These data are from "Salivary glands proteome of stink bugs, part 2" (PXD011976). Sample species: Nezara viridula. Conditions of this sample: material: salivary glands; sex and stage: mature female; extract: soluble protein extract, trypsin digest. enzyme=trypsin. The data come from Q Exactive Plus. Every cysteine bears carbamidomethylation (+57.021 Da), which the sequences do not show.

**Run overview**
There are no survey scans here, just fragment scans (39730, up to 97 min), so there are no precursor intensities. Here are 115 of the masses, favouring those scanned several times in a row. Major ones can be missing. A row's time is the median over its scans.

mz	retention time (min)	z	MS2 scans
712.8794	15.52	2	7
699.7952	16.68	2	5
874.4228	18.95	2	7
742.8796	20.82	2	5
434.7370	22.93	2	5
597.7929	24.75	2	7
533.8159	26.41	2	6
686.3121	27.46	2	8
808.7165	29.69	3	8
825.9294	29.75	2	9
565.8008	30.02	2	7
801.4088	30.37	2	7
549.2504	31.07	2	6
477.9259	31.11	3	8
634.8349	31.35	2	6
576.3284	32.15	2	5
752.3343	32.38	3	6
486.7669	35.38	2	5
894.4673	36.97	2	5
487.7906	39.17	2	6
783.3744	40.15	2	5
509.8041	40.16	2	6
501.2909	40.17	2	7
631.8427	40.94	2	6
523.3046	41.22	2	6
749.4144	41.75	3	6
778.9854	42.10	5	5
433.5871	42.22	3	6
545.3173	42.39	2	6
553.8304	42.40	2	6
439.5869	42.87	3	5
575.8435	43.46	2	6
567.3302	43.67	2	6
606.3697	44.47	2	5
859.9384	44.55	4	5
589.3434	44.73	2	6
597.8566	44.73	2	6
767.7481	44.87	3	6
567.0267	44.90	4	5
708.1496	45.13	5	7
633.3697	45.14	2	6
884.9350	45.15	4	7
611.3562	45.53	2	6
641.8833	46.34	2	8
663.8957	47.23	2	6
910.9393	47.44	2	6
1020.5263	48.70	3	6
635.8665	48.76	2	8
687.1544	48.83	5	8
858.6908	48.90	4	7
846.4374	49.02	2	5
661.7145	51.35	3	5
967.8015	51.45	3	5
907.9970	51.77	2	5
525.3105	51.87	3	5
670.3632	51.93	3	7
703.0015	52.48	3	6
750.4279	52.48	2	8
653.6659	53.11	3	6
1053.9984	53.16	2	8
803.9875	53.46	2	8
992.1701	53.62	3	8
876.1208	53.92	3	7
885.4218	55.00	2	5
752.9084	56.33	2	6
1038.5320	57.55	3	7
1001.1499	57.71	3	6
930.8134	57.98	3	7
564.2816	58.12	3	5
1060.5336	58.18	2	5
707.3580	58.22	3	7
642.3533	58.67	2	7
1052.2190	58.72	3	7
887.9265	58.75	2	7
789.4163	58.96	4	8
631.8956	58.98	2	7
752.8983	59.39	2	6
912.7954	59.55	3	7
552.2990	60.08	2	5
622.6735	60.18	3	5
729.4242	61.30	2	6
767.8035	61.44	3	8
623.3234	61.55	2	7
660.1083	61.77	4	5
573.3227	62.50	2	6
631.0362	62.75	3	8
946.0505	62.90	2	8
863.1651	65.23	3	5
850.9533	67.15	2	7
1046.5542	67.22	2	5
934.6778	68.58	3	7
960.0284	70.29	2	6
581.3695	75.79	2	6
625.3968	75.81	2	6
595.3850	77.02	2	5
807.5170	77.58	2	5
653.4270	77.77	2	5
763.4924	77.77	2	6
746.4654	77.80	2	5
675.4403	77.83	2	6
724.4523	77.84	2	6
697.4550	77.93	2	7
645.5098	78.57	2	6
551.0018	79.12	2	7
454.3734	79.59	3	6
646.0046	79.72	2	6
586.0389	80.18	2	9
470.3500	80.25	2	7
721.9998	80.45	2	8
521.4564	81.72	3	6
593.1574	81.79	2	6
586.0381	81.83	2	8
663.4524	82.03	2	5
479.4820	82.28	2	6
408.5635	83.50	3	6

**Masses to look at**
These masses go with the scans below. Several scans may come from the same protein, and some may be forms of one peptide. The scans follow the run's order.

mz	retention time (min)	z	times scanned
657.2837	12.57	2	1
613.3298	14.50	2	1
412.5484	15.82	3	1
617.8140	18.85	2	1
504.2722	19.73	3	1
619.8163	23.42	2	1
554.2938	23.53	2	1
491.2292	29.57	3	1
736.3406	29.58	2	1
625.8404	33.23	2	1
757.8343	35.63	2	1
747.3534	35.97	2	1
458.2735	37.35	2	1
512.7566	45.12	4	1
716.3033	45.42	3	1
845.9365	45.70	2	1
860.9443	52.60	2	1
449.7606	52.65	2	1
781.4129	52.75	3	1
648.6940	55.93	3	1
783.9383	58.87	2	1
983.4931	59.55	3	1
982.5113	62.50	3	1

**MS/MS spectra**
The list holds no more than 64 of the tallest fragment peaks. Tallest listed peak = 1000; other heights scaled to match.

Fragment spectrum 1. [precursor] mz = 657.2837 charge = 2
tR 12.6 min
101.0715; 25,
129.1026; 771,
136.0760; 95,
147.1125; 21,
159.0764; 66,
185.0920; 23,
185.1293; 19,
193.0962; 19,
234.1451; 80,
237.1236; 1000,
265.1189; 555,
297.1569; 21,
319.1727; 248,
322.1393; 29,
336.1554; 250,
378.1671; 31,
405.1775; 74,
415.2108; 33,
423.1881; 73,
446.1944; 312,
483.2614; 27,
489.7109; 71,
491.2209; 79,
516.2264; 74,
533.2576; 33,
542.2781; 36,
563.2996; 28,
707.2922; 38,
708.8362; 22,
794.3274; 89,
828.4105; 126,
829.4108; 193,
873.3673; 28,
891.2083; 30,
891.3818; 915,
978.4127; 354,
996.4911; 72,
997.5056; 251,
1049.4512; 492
Assignment: TYASPSSEGDSRG (confidence 0.99)
From: GTP cyclohydrolase 1 feedback regulatory protein (NEZAVI_LOCUS6381, A0A9P0MI72)
Fragment matches: a2 at 237.12, y9 at 891.38, b2 at 265.12, y11 at 1049.45, y10 at 978.41, y9 2+ at 446.19, b3 at 336.16, y3 at 319.17, immonium Y at 136.08, y8 at 794.33, y5 at 491.22, y11-H2O 2+ at 516.23, b4-H2O at 405.18, b4 at 423.19, y10 2+ at 489.71, internal AS at 159.08, y7 at 707.29, internal YAS at 322.14, y9-H2O at 873.37, internal SP at 185.09

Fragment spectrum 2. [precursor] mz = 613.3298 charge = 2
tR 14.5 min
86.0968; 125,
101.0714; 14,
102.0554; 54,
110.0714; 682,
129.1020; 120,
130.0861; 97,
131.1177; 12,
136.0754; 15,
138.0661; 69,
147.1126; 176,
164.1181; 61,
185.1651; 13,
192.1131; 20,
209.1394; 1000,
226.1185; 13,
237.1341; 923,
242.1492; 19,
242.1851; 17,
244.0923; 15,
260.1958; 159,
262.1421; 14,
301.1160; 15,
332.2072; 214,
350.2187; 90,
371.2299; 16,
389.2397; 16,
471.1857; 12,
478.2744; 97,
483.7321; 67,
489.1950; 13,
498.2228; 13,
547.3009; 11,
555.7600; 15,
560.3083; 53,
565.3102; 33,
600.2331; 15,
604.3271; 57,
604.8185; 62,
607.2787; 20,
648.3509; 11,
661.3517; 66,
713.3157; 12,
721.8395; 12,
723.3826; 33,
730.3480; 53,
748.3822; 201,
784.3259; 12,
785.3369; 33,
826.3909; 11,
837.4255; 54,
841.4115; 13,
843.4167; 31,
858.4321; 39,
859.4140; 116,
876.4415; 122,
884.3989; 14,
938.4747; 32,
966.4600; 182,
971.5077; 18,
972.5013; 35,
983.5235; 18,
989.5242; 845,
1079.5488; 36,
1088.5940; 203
Assignment: HVLQSTGNELK (confidence 0.99)
From: Major facilitator superfamily (MFS) profile domain-containing protein (NEZAVI_LOCUS5129, A0A9P0E691)
Fragment matches: a2 at 209.14, b2 at 237.13, y9 at 989.52, immonium H at 110.07, b3-H2O at 332.21, y10 at 1088.59, y7 at 748.38, b9 at 966.46, y1 at 147.11, y2 at 260.20, immonium L/I at 86.10, y8 at 876.44, y1-H2O at 129.10, y8-NH3 at 859.41, b4 at 478.27, y1-NH3 at 130.09, b3 at 350.22, b9 2+ at 483.73, y6 at 661.35, parent-NH3 2+ at 604.82, parent-H2O 2+ at 604.33, b8 at 837.43, immonium E at 102.06, y5 at 560.31, y8-H2O at 858.43, b10 at 1079.55, y9-NH3 at 972.50, b5 at 565.31, b7 at 723.38, a9 at 938.47, internal LQ at 242.15, y9-H2O at 971.51, y2-H2O at 242.19, y3-H2O at 371.23, y3 at 389.24, internal NE at 244.09, internal GNE at 301.12, immonium Q at 101.07, b5-H2O at 547.30, b6-H2O at 648.35

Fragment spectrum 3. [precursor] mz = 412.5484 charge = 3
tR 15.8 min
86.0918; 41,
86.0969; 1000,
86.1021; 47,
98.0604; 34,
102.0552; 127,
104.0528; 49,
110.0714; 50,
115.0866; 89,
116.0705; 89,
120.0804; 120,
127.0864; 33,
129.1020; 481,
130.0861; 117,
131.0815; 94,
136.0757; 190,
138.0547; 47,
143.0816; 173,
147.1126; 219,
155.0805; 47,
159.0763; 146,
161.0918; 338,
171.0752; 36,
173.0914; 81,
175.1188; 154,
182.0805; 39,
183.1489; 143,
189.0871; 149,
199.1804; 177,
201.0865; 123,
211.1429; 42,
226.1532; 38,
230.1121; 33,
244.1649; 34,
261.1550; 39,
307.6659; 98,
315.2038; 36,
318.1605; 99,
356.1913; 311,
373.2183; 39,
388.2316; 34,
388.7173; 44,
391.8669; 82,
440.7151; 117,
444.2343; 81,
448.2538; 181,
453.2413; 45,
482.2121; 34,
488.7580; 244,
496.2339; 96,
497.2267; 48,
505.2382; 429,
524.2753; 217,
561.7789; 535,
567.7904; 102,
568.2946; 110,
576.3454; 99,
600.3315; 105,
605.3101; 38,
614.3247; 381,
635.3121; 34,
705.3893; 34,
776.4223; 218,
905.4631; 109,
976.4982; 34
Assignment: TSAAEAEKGPFK (confidence 0.99)
From: Cytochrome c oxidase subunit 6B1 (NEZAVI_LOCUS7921, A0A9P0MHK3)
Fragment matches: y1-H2O at 129.10, a2 at 161.09, y9 2+ at 488.76, y1 at 147.11, y7 at 776.42, y10 2+ at 524.28, y4 at 448.25, b2 at 189.09, immonium E at 102.06, immonium F at 120.08, y1-NH3 at 130.09, y11 2+ iso1 at 568.29, y8 at 905.46, y11 2+ at 567.79, y5 at 576.35, y8-H2O 2+ at 444.23, y8 2+ at 453.24, y7 2+ at 388.72, b2-H2O at 171.08, y6 at 705.39, y9 at 976.50, internal SAA at 230.11

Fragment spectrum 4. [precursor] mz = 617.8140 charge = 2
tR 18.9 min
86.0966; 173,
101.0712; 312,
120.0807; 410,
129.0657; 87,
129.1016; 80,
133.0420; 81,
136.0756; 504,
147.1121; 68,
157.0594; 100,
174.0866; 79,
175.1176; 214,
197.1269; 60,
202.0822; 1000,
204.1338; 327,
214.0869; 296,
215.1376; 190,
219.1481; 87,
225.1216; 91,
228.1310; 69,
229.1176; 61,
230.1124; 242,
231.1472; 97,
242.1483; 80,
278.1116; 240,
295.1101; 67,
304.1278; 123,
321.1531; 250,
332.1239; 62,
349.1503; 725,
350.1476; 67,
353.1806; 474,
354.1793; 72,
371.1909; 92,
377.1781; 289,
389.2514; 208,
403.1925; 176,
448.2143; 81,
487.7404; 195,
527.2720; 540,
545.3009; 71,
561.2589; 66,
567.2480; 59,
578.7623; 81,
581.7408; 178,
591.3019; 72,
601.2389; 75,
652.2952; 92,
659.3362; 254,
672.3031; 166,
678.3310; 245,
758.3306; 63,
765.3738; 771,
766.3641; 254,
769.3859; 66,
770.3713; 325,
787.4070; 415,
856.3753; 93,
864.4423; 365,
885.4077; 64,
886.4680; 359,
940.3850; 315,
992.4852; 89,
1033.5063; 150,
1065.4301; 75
Assignment: SNFVQNNNLGK (confidence 0.95)
From: FAS1 domain-containing protein (NEZAVI_LOCUS14986, A0A9P0HQM4)
Fragment matches: b2 at 202.08, b3 at 349.15, y7 at 787.41, immonium F at 120.08, y8 at 886.47, y2 at 204.13, y7-NH3 at 770.37, immonium Q at 101.07, y6 at 659.34, a3 at 321.15, immonium L/I at 86.10, b6-H2O at 672.30, b4 at 448.21, y1-H2O at 129.10, a2 at 174.09, y5 at 545.30, y1 at 147.11, b3-NH3 at 332.12

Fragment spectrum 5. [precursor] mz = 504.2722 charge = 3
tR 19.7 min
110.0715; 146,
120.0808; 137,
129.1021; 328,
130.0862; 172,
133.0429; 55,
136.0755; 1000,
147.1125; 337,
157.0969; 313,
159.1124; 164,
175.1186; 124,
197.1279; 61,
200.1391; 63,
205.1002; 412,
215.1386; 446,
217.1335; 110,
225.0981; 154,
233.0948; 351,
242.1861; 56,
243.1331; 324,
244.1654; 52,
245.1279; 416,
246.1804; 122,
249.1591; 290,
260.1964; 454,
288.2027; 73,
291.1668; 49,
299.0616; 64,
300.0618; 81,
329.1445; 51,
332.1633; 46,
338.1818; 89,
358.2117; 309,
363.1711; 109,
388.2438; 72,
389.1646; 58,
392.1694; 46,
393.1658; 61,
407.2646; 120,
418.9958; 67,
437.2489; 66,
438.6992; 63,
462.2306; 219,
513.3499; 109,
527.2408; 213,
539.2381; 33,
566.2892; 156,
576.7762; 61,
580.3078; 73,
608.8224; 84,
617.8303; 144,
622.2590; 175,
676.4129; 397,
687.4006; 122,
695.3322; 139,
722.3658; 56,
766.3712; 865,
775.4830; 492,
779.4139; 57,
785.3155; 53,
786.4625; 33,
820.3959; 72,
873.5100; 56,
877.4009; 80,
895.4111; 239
Assignment: YLHSHSVDNVLVK (confidence 0.99)
From: UDP-N-acetylglucosamine diphosphorylase (NEZAVI_LOCUS169, A0A9P0H0H3)
Fragment matches: immonium Y at 136.08, y1 at 147.11, y1-H2O at 129.10, a2 at 249.16, b9 2+ at 527.24, y1-NH3 at 130.09, immonium H at 110.07, y11 2+ at 617.83, y6 at 687.40, y2 at 246.18, b6 2+ at 363.17, internal LHS at 338.18, y11-H2O 2+ at 608.82, y8 2+ at 437.25, b10 2+ at 576.78, y8 at 873.51, internal VDN at 329.14, y7 at 786.46

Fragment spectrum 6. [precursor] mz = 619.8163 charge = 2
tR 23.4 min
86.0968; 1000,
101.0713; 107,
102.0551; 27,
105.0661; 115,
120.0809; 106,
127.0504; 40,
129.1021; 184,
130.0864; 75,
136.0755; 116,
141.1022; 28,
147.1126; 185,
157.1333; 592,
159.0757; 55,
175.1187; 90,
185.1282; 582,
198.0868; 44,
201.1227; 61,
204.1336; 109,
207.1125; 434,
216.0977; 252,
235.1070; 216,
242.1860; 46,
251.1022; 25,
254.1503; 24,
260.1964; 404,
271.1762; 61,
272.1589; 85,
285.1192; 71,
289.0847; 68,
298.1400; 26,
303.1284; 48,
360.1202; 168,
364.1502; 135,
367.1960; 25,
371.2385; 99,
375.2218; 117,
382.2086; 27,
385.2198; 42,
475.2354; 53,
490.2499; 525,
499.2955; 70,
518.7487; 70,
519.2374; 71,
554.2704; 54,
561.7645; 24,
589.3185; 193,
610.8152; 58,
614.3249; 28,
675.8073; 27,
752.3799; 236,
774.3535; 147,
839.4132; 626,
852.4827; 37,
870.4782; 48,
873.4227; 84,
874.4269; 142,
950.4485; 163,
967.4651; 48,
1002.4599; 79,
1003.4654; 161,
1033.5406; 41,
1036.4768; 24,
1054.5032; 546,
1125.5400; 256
Assignment: unassigned
Some peaks fit a peptide that may have been co-isolated: SFEVCDQPVR (2+), giving y1 at 175.12, b2 at 235.11, b3 at 364.15, y3 at 371.24, y4 at 499.30, y5 at 614.32, y6 at 774.35, y7 at 873.42

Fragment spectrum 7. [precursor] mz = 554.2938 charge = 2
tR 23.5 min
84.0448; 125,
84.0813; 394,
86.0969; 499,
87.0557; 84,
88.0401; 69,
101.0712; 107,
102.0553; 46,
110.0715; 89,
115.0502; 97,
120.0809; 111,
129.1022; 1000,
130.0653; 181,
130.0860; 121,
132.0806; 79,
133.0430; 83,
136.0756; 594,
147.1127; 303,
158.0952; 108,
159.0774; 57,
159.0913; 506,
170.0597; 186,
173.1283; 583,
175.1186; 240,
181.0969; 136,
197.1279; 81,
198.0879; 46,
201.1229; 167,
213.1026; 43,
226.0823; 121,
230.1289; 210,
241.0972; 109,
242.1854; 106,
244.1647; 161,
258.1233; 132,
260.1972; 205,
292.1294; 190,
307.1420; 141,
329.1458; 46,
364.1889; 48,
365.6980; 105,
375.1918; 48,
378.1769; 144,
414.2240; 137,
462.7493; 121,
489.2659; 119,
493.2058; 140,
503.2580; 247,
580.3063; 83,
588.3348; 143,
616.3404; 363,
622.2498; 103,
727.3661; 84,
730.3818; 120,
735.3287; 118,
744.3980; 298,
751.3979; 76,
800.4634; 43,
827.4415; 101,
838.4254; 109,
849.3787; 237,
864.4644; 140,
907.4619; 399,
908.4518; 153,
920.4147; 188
Assignment: SLYQIQAER (confidence 0.99)
From: UDP-N-acetylglucosamine diphosphorylase (NEZAVI_LOCUS169, A0A9P0H0H3)
Fragment matches: immonium Y at 136.08, a2 at 173.13, immonium L/I at 86.10, y7 at 907.46, y5 at 616.34, y6 at 744.40, y4 at 503.26, y1 at 175.12, b2 at 201.12, immonium E-H2O at 84.04, immonium Q at 101.07, y6-NH3 at 727.37, b3 at 364.19, immonium E at 102.06, internal QAE at 329.15
Apparently also in the isolation window: WANLEDACK (2+), giving y1 at 147.11, b2 at 258.12, y2 at 307.14, y3 at 378.18, y4 at 493.21, y5 at 622.25, y6 at 735.33, y7 at 849.38, y8 at 920.41

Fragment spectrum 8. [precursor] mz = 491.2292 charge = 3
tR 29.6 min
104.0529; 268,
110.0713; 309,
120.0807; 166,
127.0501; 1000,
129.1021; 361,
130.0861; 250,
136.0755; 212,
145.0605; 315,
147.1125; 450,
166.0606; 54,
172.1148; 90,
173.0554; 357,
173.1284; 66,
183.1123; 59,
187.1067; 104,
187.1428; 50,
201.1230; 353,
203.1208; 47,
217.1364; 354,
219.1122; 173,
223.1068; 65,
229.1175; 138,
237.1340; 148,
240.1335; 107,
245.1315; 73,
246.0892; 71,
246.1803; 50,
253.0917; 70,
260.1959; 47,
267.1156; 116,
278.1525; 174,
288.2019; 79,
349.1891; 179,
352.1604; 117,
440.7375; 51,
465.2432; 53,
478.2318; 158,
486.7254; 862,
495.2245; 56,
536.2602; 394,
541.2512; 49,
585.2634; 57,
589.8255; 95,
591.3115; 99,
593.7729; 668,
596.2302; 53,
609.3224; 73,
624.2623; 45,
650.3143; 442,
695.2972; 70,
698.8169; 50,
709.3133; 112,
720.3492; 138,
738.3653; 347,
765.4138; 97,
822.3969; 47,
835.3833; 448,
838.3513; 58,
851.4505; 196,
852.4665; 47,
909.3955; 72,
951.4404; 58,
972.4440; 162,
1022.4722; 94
Assignment: GDLDVHDEIEAMK (confidence 0.99)
From: Major facilitator superfamily (MFS) profile domain-containing protein (NEZAVI_LOCUS5129, A0A9P0E691)
Fragment matches: y8 2+ at 486.73, y10 2+ at 593.77, y1 at 147.11, y7 at 835.38, y11 2+ at 650.31, y9 2+ at 536.26, y1-H2O at 129.10, b2 at 173.06, internal DL-CO at 201.12, a2 at 145.06, immonium H at 110.07, immonium M at 104.05, y1-NH3 at 130.09, y3 at 349.19, y2 at 278.15, y8 at 972.44, y4 at 478.23, internal VH at 237.13, internal DL at 229.12, internal DVH at 352.16, y5 at 591.31, internal HD at 253.09, y10-NH3 2+ at 585.26, internal LDVH at 465.24, y12-H2O 2+ at 698.82

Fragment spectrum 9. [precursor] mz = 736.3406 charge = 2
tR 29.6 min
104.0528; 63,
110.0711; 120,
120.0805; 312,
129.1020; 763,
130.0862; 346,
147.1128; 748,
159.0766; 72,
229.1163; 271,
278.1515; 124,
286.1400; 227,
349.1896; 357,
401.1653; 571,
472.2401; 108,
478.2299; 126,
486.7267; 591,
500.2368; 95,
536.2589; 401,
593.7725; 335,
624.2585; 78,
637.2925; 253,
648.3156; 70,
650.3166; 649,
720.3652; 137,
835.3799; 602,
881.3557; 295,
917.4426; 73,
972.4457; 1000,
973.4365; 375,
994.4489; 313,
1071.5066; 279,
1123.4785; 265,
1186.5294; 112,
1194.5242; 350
Same neutral mass as scan 8, at another charge and at about the same time. Recurring here: that scan's y3, y4, y7, y8, y8 2+, y9 2+, y10 2+ and y11 2+.
Assignment: GDLDVHDEIEAMK (confidence 0.99)
From: Major facilitator superfamily (MFS) profile domain-containing protein (NEZAVI_LOCUS5129, A0A9P0E691)
Fragment matches: y8 at 972.45, y1-H2O at 129.10, y1 at 147.11, y11 2+ at 650.32, y7 at 835.38, y8 2+ at 486.73, b4 at 401.17, y9 2+ at 536.26, y3 at 349.19, b11 at 1194.52, y1-NH3 at 130.09, y10 2+ at 593.77, b9 at 994.45, b8 at 881.36, y9 at 1071.51, internal DL at 229.12, b10 at 1123.48, b6 at 637.29, b3 at 286.14, y6 at 720.37, y4 at 478.23, y2 at 278.15, immonium H at 110.07, y10 at 1186.53, a5 at 472.24, b5 at 500.24, immonium M at 104.05

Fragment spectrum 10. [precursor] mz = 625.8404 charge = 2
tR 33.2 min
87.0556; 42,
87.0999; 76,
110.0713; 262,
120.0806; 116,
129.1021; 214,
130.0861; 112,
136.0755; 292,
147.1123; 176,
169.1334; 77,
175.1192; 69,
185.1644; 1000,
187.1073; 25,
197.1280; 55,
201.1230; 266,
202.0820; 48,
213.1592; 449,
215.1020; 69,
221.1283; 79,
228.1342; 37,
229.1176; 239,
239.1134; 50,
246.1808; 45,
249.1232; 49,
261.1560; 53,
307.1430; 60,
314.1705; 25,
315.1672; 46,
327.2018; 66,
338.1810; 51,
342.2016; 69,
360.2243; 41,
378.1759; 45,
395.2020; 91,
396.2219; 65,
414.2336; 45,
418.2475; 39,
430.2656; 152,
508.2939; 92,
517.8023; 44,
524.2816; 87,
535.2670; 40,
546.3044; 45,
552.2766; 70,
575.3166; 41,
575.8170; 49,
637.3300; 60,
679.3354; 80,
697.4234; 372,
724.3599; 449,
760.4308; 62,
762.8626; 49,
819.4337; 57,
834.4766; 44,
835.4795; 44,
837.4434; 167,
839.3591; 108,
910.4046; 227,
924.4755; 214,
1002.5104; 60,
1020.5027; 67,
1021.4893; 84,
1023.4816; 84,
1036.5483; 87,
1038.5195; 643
Assignment: VINSLSELGYR (confidence 0.99)
From: GTP cyclohydrolase 1 feedback regulatory protein (NEZAVI_LOCUS6381, A0A9P0MI72)
Fragment matches: a2 at 185.16, y9 at 1038.52, y6 at 724.36, b2 at 213.16, immonium Y at 136.08, internal SL at 201.12, y8 at 924.48, y7 at 837.44, y3 at 395.20, y9-NH3 at 1021.49, y1 at 175.12, y9-H2O at 1020.50, b3 at 327.20, b4-H2O at 396.22, y5 at 637.33, y7-H2O at 819.43, y2 at 338.18, internal NS at 202.08, internal INS at 315.17, y3-NH3 at 378.18, b4 at 414.23, immonium N at 87.06, internal IN at 228.13
Apparently also in the isolation window: DIIACGFDVNK (2+), giving y1 at 147.11, b2 at 229.12, y2 at 261.16, b3 at 342.20, y3 at 360.22, y6 at 679.34, y8 at 910.40

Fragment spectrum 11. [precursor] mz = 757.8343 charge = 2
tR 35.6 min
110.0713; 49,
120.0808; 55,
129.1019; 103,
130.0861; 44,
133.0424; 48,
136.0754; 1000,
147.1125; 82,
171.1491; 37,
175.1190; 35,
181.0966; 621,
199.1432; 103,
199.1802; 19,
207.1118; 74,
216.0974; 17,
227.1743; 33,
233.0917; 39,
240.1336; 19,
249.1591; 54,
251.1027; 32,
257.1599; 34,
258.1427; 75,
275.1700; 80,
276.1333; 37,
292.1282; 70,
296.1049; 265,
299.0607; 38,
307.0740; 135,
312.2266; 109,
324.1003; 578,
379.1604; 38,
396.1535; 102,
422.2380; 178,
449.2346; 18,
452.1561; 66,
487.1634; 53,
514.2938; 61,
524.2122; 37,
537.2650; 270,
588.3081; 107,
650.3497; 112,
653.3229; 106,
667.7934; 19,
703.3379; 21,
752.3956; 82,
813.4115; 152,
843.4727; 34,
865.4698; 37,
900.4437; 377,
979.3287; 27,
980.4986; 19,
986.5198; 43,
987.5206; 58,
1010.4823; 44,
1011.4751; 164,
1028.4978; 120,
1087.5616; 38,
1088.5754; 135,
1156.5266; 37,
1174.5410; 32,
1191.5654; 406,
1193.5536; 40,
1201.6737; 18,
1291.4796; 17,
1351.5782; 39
Assignment: YCYQSYIDFQK (confidence 0.99)
From: Cytochrome c oxidase subunit 6B1 (NEZAVI_LOCUS7921, A0A9P0MHK3)
Fragment matches: immonium Y at 136.08, b2 at 324.10, y9 at 1191.57, y7 at 900.44, y4 at 537.27, a2 at 296.10, y3 at 422.24, y8-NH3 at 1011.48, y6 at 813.41, y8 at 1028.50, y5 at 650.35, y1-H2O at 129.10, y1 at 147.11, y2 at 275.17, y2-NH3 at 258.14, internal YQ at 292.13, internal CYQ at 452.16, immonium F at 120.08, b3 at 487.16, immonium C(cam) at 133.04, y8-H2O at 1010.48, y1-NH3 at 130.09, internal SY-H2O at 233.09, internal YQS at 379.16, internal FQ at 276.13, y2-H2O at 257.16, internal SY at 251.10, y9-NH3 at 1174.54, y10-NH3 2+ at 667.79, internal QS at 216.10

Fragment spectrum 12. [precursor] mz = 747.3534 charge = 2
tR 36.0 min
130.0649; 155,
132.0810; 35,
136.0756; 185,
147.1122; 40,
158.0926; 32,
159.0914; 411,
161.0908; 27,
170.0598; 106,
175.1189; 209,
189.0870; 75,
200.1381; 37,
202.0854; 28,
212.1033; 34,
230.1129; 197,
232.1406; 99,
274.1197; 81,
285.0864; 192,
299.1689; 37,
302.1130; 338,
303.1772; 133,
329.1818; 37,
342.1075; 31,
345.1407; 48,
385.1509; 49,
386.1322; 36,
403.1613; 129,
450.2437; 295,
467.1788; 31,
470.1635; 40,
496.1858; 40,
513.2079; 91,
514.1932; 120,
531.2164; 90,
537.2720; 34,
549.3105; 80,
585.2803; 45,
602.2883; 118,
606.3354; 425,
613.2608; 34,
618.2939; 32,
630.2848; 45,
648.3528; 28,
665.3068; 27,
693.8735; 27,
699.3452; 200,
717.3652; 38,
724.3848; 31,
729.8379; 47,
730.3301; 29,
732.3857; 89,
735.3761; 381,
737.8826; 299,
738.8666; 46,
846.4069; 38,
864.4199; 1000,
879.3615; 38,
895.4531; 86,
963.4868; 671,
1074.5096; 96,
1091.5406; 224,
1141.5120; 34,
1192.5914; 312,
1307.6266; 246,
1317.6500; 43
Assignment: WDTQVEEGVFAGR (confidence 0.99)
From: Cytochrome c oxidase subunit 6B1 (NEZAVI_LOCUS7921, A0A9P0MHK3)
Fragment matches: y8 at 864.42, y9 at 963.49, y6 at 606.34, immonium W at 159.09, y7 at 735.38, b2 at 302.11, y11 at 1192.59, y4 at 450.24, y12 at 1307.63, y10 at 1091.54, y1 at 175.12, internal TQ at 230.11, y3 at 303.18, b3 at 403.16, b4-NH3 at 514.19, a5 at 602.29, y2 at 232.14, y10-NH3 at 1074.51, b4-H2O at 513.21, b4 at 531.22, a2 at 274.12, y5 at 549.31, b3-H2O at 385.15, internal DTQ at 345.14, b5 at 630.28, y7-H2O at 717.37, y8-H2O at 846.41, internal TQV at 329.18, internal TQ-H2O at 212.10, b5-NH3 at 613.26, y10-H2O 2+ at 537.27, y1-NH3 at 158.09

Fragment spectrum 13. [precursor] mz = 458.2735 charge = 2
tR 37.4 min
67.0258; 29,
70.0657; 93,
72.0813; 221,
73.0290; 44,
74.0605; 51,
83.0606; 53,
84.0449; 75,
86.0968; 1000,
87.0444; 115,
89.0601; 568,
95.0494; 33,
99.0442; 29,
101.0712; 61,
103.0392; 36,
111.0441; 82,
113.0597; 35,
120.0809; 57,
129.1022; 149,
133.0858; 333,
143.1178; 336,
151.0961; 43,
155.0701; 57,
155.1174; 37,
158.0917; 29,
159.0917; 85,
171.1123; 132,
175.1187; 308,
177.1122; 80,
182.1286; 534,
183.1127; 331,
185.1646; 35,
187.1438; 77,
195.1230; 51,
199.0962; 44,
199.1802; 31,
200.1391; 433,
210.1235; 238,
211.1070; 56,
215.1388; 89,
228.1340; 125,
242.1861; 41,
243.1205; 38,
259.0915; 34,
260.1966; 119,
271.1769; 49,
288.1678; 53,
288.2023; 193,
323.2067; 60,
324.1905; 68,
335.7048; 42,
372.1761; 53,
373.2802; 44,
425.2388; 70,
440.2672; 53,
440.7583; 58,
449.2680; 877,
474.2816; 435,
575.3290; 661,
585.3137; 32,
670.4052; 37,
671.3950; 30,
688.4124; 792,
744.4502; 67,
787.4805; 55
Assignment: QVLTWLR (confidence 0.99)
From: Major facilitator superfamily (MFS) profile domain-containing protein (NEZAVI_LOCUS5129, A0A9P0E691)
Fragment matches: immonium L/I at 86.10, parent-H2O 2+ at 449.27, y5 at 688.41, y4 at 575.33, y3 at 474.28, a2 at 200.14, y1 at 175.12, b2-H2O at 210.12, immonium V at 72.08, y2 at 288.20, b2 at 228.13, internal LT at 215.14, immonium W at 159.09, internal LT-CO at 187.14, immonium Q-NH3 at 84.04, b4-NH3 at 425.24, b3-NH3 at 324.19, a1 at 101.07, b3-H2O at 323.21, b2-NH3 at 211.11, y6 at 787.48, y4 2+ at 288.17, immonium T at 74.06, y2-NH3 at 271.18, y5-H2O 2+ at 335.70, y5-H2O at 670.41, y1-NH3 at 158.09

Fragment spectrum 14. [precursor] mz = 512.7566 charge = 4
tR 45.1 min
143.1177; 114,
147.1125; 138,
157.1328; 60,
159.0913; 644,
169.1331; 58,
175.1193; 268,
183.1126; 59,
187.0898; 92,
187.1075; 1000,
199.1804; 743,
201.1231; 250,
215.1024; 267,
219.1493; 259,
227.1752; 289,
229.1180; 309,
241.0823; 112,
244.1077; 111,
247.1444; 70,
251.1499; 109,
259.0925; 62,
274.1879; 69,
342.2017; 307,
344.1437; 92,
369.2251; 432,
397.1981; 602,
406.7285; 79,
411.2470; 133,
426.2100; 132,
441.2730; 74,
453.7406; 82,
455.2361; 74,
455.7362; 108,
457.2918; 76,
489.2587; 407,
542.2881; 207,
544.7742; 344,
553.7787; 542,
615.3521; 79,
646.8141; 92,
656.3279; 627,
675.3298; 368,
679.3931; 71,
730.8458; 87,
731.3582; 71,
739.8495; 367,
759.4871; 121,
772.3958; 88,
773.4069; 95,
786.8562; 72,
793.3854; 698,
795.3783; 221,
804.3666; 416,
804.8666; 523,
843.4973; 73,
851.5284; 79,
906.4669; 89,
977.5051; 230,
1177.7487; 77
Assignment: ILDVEEGWEAIHNMHVR (confidence 0.99)
From: Methylthioribose-1-phosphate isomerase (NEZAVI_LOCUS12527, A0A9P0HLR1)
Fragment matches: internal DV-CO at 187.11, a2 at 199.18, y6 at 793.39, immonium W at 159.09, y5 at 656.33, y6 2+ at 397.20, y9 2+ at 553.78, y13 2+ iso1 at 804.87, y13 2+ at 804.37, y8 2+ at 489.26, y11 2+ at 675.33, y12 2+ at 739.85, y9-H2O 2+ at 544.77, internal LD at 229.12, b3 at 342.20, b2 at 227.18, y1 at 175.12, internal DV at 215.10, internal LD-CO at 201.12, y8 at 977.51, y13-H2O 2+ at 795.38, y4 at 542.29, y3 at 411.25, internal EE-H2O at 241.08, internal GW at 244.11, internal IH at 251.15, internal DVE at 344.14, y10 2+ at 646.81, y7 at 906.47, y12-H2O 2+ at 730.85, y7 2+ at 453.74, b4 at 441.27, y2 at 274.19, internal EE at 259.09

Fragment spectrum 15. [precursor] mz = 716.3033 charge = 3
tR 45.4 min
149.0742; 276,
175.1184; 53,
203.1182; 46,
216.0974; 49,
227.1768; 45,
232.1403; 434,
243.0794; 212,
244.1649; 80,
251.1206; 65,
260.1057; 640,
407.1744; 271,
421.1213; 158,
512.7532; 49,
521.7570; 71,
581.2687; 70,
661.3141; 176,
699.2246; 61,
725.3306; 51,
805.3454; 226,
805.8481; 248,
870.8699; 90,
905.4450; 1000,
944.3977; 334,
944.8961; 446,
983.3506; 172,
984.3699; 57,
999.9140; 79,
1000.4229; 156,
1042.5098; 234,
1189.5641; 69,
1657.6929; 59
Assignment: MQFMCEMFHPNIYADGR (confidence 0.99)
From: Ubiquitin-conjugating enzyme E2 G2 (NEZAVI_LOCUS2260, A0A9P0E9V7)
Fragment matches: y8 at 905.45, b2 at 260.11, y15 2+ iso1 at 944.90, y2 at 232.14, y15 2+ at 944.40, b3 at 407.17, y13 2+ iso1 at 805.85, y9 at 1042.51, y13 2+ at 805.35, b2-NH3 at 243.08, internal MCE at 421.12, y16-NH3 2+ iso1 at 1000.42, y14 2+ at 870.87, y16-NH3 2+ at 999.91, y9 2+ at 521.76, y5 at 581.27, y10 at 1189.56, y1 at 175.12, y12 2+ at 725.33, y9-H2O 2+ at 512.75

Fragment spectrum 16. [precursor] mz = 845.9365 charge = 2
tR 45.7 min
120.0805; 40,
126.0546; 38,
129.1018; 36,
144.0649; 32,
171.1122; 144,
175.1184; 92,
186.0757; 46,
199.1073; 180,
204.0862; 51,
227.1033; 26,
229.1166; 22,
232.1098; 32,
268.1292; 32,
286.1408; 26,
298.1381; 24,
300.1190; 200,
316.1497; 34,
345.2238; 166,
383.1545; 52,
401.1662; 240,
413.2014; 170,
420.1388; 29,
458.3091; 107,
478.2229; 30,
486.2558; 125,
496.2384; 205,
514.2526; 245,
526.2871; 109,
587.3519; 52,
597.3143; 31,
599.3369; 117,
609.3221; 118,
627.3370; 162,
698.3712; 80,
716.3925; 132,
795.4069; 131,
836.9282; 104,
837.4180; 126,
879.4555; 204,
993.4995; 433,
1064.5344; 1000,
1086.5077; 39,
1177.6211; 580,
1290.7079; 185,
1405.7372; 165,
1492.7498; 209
Assignment: TPSDLLANYEEIGLR (confidence 0.99)
From: UDP-N-acetylglucosamine diphosphorylase (NEZAVI_LOCUS169, A0A9P0H0H3)
Fragment matches: y9 at 1064.53, y10 at 1177.62, y8 at 993.50, b5 at 514.25, b4 at 401.17, y13 at 1492.75, b5-H2O at 496.24, y7 at 879.46, internal PSD at 300.12, y11 at 1290.71, b2 at 199.11, internal PSDL at 413.20, y3 at 345.22, y12 at 1405.74, b6 at 627.34, a2 at 171.11, y6 at 716.39, y14 2+ at 795.41, parent-NH3 2+ at 837.42, a5 at 486.26, b6-H2O at 609.32, a6 at 599.34, internal PSDLL at 526.29, y4 at 458.31, parent-H2O 2+ at 836.93, y1 at 175.12, b7 at 698.37, y5 at 587.35, b4-H2O at 383.15, b10-H2O at 1086.51, internal SDL at 316.15, b3-H2O at 268.13, b3 at 286.14, internal SDL-H2O at 298.14, internal DL at 229.12

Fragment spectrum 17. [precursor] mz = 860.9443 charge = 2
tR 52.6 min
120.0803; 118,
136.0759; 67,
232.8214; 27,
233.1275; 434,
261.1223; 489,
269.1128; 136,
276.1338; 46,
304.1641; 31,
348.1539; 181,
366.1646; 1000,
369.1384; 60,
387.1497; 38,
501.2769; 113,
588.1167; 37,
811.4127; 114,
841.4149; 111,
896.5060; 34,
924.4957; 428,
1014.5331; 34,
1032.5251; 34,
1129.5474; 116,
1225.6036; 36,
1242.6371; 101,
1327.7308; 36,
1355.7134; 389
Assignment: GVFQPDKLEDLLPYS (confidence 0.90)
From: Methylthioribose-1-phosphate isomerase (NEZAVI_LOCUS12527, A0A9P0HLR1)
Fragment matches: y3 at 366.16, internal PY at 261.12, internal PY-CO at 233.13, b12 at 1355.71, y3-H2O at 348.15, y2 at 269.11, immonium F at 120.08, b10 at 1129.55, b11 at 1242.64, immonium Y at 136.08, internal FQ at 276.13, b11-NH3 at 1225.60, b3 at 304.16

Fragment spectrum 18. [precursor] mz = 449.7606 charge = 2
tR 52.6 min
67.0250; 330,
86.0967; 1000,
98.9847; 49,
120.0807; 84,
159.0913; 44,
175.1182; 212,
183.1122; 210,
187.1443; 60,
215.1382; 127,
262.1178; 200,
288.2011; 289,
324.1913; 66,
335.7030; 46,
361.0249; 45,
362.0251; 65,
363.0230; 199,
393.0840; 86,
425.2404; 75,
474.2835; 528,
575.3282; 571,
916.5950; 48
Relative to scan 13, this peptide measures about 17.03 Da lighter. Recurring here: that scan's y1, y2, y3 and y4.
Assignment: [Gln->pyro-Glu]-QVLTWLR (confidence 0.99)
From: Major facilitator superfamily (MFS) profile domain-containing protein (NEZAVI_LOCUS5129, A0A9P0E691)
Fragment matches: immonium L/I at 86.10, y4 at 575.33, y3 at 474.28, y2 at 288.20, y1 at 175.12, a2 at 183.11, internal LT at 215.14, b4 at 425.24, b3 at 324.19, internal LT-CO at 187.14, y5-H2O 2+ at 335.70, immonium W at 159.09

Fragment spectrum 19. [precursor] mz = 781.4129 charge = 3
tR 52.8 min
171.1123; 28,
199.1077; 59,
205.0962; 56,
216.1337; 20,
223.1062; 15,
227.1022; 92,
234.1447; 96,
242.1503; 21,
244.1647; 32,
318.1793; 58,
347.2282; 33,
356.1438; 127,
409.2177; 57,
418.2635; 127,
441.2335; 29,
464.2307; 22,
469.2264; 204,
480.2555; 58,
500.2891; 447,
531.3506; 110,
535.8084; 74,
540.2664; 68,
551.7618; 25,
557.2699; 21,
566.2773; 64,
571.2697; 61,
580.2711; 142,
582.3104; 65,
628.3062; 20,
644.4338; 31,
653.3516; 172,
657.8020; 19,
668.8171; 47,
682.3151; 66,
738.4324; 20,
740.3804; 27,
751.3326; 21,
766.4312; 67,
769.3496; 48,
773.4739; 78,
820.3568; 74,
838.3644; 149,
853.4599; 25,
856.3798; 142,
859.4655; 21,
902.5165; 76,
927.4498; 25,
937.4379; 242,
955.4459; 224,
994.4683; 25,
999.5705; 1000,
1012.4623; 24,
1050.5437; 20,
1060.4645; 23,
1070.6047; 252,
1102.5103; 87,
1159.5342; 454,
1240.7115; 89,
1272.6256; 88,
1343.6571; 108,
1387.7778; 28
Assignment: ASLHASDSSVFGLAPEEIIALSK (confidence 0.99)
From: GTP cyclohydrolase 1 feedback regulatory protein (NEZAVI_LOCUS6381, A0A9P0MI72)
Fragment matches: y9 at 999.57, b12 at 1159.53, y9 2+ at 500.29, y10 at 1070.60, b10-H2O at 937.44, b10 at 955.45, b10-H2O 2+ at 469.23, internal PEEIIA at 653.35, b9-H2O at 838.36, b12 2+ at 580.27, b9 at 856.38, internal PEE at 356.14, y4 at 418.26, y5 at 531.35, b14 at 1343.66, y2 at 234.14, internal PE at 227.10, y12 at 1240.71, b13 at 1272.63, b11 at 1102.51, y7 at 773.47, y8 at 902.52, y10 2+ at 535.81, b7 at 682.32, internal PEEII at 582.31, b12-H2O 2+ at 571.27, internal PE-CO at 199.11, b5 at 480.26, internal FGL at 318.18, b4 at 409.22, internal FG at 205.10, b8 at 769.35, y3 at 347.23, a3 at 244.16, y6 at 644.43, y13 at 1387.78, internal GL at 171.11, a10 at 927.45, b11 2+ at 551.76, b8-H2O at 751.33, internal GLA at 242.15, y2-H2O at 216.13

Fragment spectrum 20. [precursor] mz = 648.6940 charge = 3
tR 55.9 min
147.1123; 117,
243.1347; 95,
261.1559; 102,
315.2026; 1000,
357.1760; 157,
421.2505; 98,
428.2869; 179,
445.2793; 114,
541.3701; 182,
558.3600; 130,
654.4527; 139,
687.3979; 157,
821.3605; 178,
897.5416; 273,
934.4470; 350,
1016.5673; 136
Assignment: YKDGDLEILDQLLLPAK (confidence 0.99)
From: Methylthioribose-1-phosphate isomerase (NEZAVI_LOCUS12527, A0A9P0HLR1)
Fragment matches: y3 at 315.20, b8 at 934.45, y8 at 897.54, y5 at 541.37, y4 at 428.29, b7 at 821.36, internal LDQ at 357.18, y6 at 654.45, y1 at 147.11, internal LE at 243.13

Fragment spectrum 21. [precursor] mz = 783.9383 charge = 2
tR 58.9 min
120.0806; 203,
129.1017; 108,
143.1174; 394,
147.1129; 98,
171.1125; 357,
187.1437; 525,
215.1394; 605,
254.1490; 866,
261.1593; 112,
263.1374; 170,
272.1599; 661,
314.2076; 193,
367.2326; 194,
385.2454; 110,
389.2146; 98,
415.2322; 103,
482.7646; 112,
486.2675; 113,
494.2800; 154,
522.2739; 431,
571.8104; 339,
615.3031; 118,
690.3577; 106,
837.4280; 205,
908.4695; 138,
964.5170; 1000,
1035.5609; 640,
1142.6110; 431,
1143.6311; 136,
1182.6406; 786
Assignment: AVTIFAPLNFAFQK (confidence 0.90)
From: FAS1 domain-containing protein (NEZAVI_LOCUS14986, A0A9P0HQM4)
Fragment matches: y8 at 964.52, b3-H2O at 254.15, y10 at 1182.64, b3 at 272.16, y9 at 1035.56, internal TI at 215.14, internal TI-CO at 187.14, a2 at 143.12, b2 at 171.11, immonium F at 120.08, b4-H2O at 367.23, internal VTI at 314.21, internal IF at 261.16, y8 2+ at 482.76, b4 at 385.25, y1-H2O at 129.10, internal PLNFAF at 690.36, y1 at 147.11

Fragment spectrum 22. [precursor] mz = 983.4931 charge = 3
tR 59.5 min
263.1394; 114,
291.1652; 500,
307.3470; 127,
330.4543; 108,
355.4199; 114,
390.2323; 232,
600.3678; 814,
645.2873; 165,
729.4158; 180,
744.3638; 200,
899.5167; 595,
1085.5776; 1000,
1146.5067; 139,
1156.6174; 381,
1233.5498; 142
Assignment: FEDGPVVCEISPLVSYAGEGLEPIVSGK (confidence 0.90)
From: UDP-N-acetylglucosamine diphosphorylase (NEZAVI_LOCUS169, A0A9P0H0H3)
Fragment matches: y11 at 1085.58, y6 at 600.37, y9 at 899.52, y3 at 291.17, y12 at 1156.62, y4 at 390.23, b7 at 744.36, y7 at 729.42, b6 at 645.29, b11 at 1233.55, b10 at 1146.51

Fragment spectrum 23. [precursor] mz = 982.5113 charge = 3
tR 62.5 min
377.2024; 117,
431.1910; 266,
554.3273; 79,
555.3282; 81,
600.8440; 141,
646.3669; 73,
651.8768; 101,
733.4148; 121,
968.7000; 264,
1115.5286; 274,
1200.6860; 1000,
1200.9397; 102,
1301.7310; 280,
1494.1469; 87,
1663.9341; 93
Assignment: IAAQGITCWNPAFDVTPGSLISGIVTEK (confidence 0.90)
From: Methylthioribose-1-phosphate isomerase (NEZAVI_LOCUS12527, A0A9P0HLR1)
Fragment matches: y12 at 1200.69, y13 at 1301.73, b10 at 1115.53, internal PAFD at 431.19, y12 2+ at 600.84, y7 at 733.41, y3 at 377.20, b6 at 554.33, y6 at 646.37

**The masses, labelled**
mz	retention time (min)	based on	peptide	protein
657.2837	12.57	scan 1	TYASPSSEGDSRG	GTP cyclohydrolase 1 feedback regulatory protein (A0A9P0MI72)
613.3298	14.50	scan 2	HVLQSTGNELK	Major facilitator superfamily (MFS) profile domain-containing protein (A0A9P0E691)
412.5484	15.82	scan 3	TSAAEAEKGPFK	Cytochrome c oxidase subunit 6B1 (A0A9P0MHK3)
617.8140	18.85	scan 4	SNFVQNNNLGK	FAS1 domain-containing protein (A0A9P0HQM4)
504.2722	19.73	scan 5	YLHSHSVDNVLVK	UDP-N-acetylglucosamine diphosphorylase (A0A9P0H0H3)
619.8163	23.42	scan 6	not assigned	-
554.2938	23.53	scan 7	SLYQIQAER	UDP-N-acetylglucosamine diphosphorylase (A0A9P0H0H3)
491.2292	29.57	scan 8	GDLDVHDEIEAMK	Major facilitator superfamily (MFS) profile domain-containing protein (A0A9P0E691)
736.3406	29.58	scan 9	GDLDVHDEIEAMK	Major facilitator superfamily (MFS) profile domain-containing protein (A0A9P0E691)
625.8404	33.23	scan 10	VINSLSELGYR	GTP cyclohydrolase 1 feedback regulatory protein (A0A9P0MI72)
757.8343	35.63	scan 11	YCYQSYIDFQK	Cytochrome c oxidase subunit 6B1 (A0A9P0MHK3)
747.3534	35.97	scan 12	WDTQVEEGVFAGR	Cytochrome c oxidase subunit 6B1 (A0A9P0MHK3)
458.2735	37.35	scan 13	QVLTWLR	Major facilitator superfamily (MFS) profile domain-containing protein (A0A9P0E691)
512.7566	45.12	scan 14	ILDVEEGWEAIHNMHVR	Methylthioribose-1-phosphate isomerase (A0A9P0HLR1)
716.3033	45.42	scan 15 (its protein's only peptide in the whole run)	MQFMCEMFHPNIYADGR	Ubiquitin-conjugating enzyme E2 G2 (A0A9P0E9V7) (rests on one peptide)
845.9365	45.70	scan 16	TPSDLLANYEEIGLR	UDP-N-acetylglucosamine diphosphorylase (A0A9P0H0H3)
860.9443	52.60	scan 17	GVFQPDKLEDLLPYS	Methylthioribose-1-phosphate isomerase (A0A9P0HLR1)
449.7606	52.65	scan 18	[Gln->pyro-Glu]-QVLTWLR	Major facilitator superfamily (MFS) profile domain-containing protein (A0A9P0E691)
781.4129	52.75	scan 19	ASLHASDSSVFGLAPEEIIALSK	GTP cyclohydrolase 1 feedback regulatory protein (A0A9P0MI72)
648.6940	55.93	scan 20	YKDGDLEILDQLLLPAK	Methylthioribose-1-phosphate isomerase (A0A9P0HLR1)
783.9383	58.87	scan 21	AVTIFAPLNFAFQK	FAS1 domain-containing protein (A0A9P0HQM4)
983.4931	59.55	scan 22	FEDGPVVCEISPLVSYAGEGLEPIVSGK	UDP-N-acetylglucosamine diphosphorylase (A0A9P0H0H3)
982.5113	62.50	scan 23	IAAQGITCWNPAFDVTPGSLISGIVTEK	Methylthioribose-1-phosphate isomerase (A0A9P0HLR1)

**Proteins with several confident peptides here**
- Scans 1, 10 and 19: 3 peptides of GTP cyclohydrolase 1 feedback regulatory protein (NEZAVI_LOCUS6381, A0A9P0MI72). These scans cover residues 11-33, 55-65 and 93-105 of its 105 residues.
- Scans 2, 8, 9, 13 and 18: 3 peptides of Major facilitator superfamily (MFS) profile domain-containing protein (NEZAVI_LOCUS5129, A0A9P0E691). These scans cover residues 226-236 and 239-258 of its 483 residues.
- Scans 3, 11 and 12: 3 peptides of Cytochrome c oxidase subunit 6B1 (NEZAVI_LOCUS7921, A0A9P0MHK3). These scans cover residues 42-53, 69-79 and 110-122 of its 123 residues.
- Scans 4 and 21: 2 peptides of FAS1 domain-containing protein (NEZAVI_LOCUS14986, A0A9P0HQM4). These scans cover residues 54-67 and 130-140 of its 671 residues.
- Scans 5, 7, 16 and 22: 4 peptides of UDP-N-acetylglucosamine diphosphorylase (NEZAVI_LOCUS169, A0A9P0H0H3). These scans cover residues 82-96, 134-142, 246-258 and 439-466 of its 479 residues.
- Scans 14, 17, 20 and 23: 4 peptides of Methylthioribose-1-phosphate isomerase (NEZAVI_LOCUS12527, A0A9P0HLR1). These scans cover residues 11-27, 33-49 and 312-354 of its 354 residues.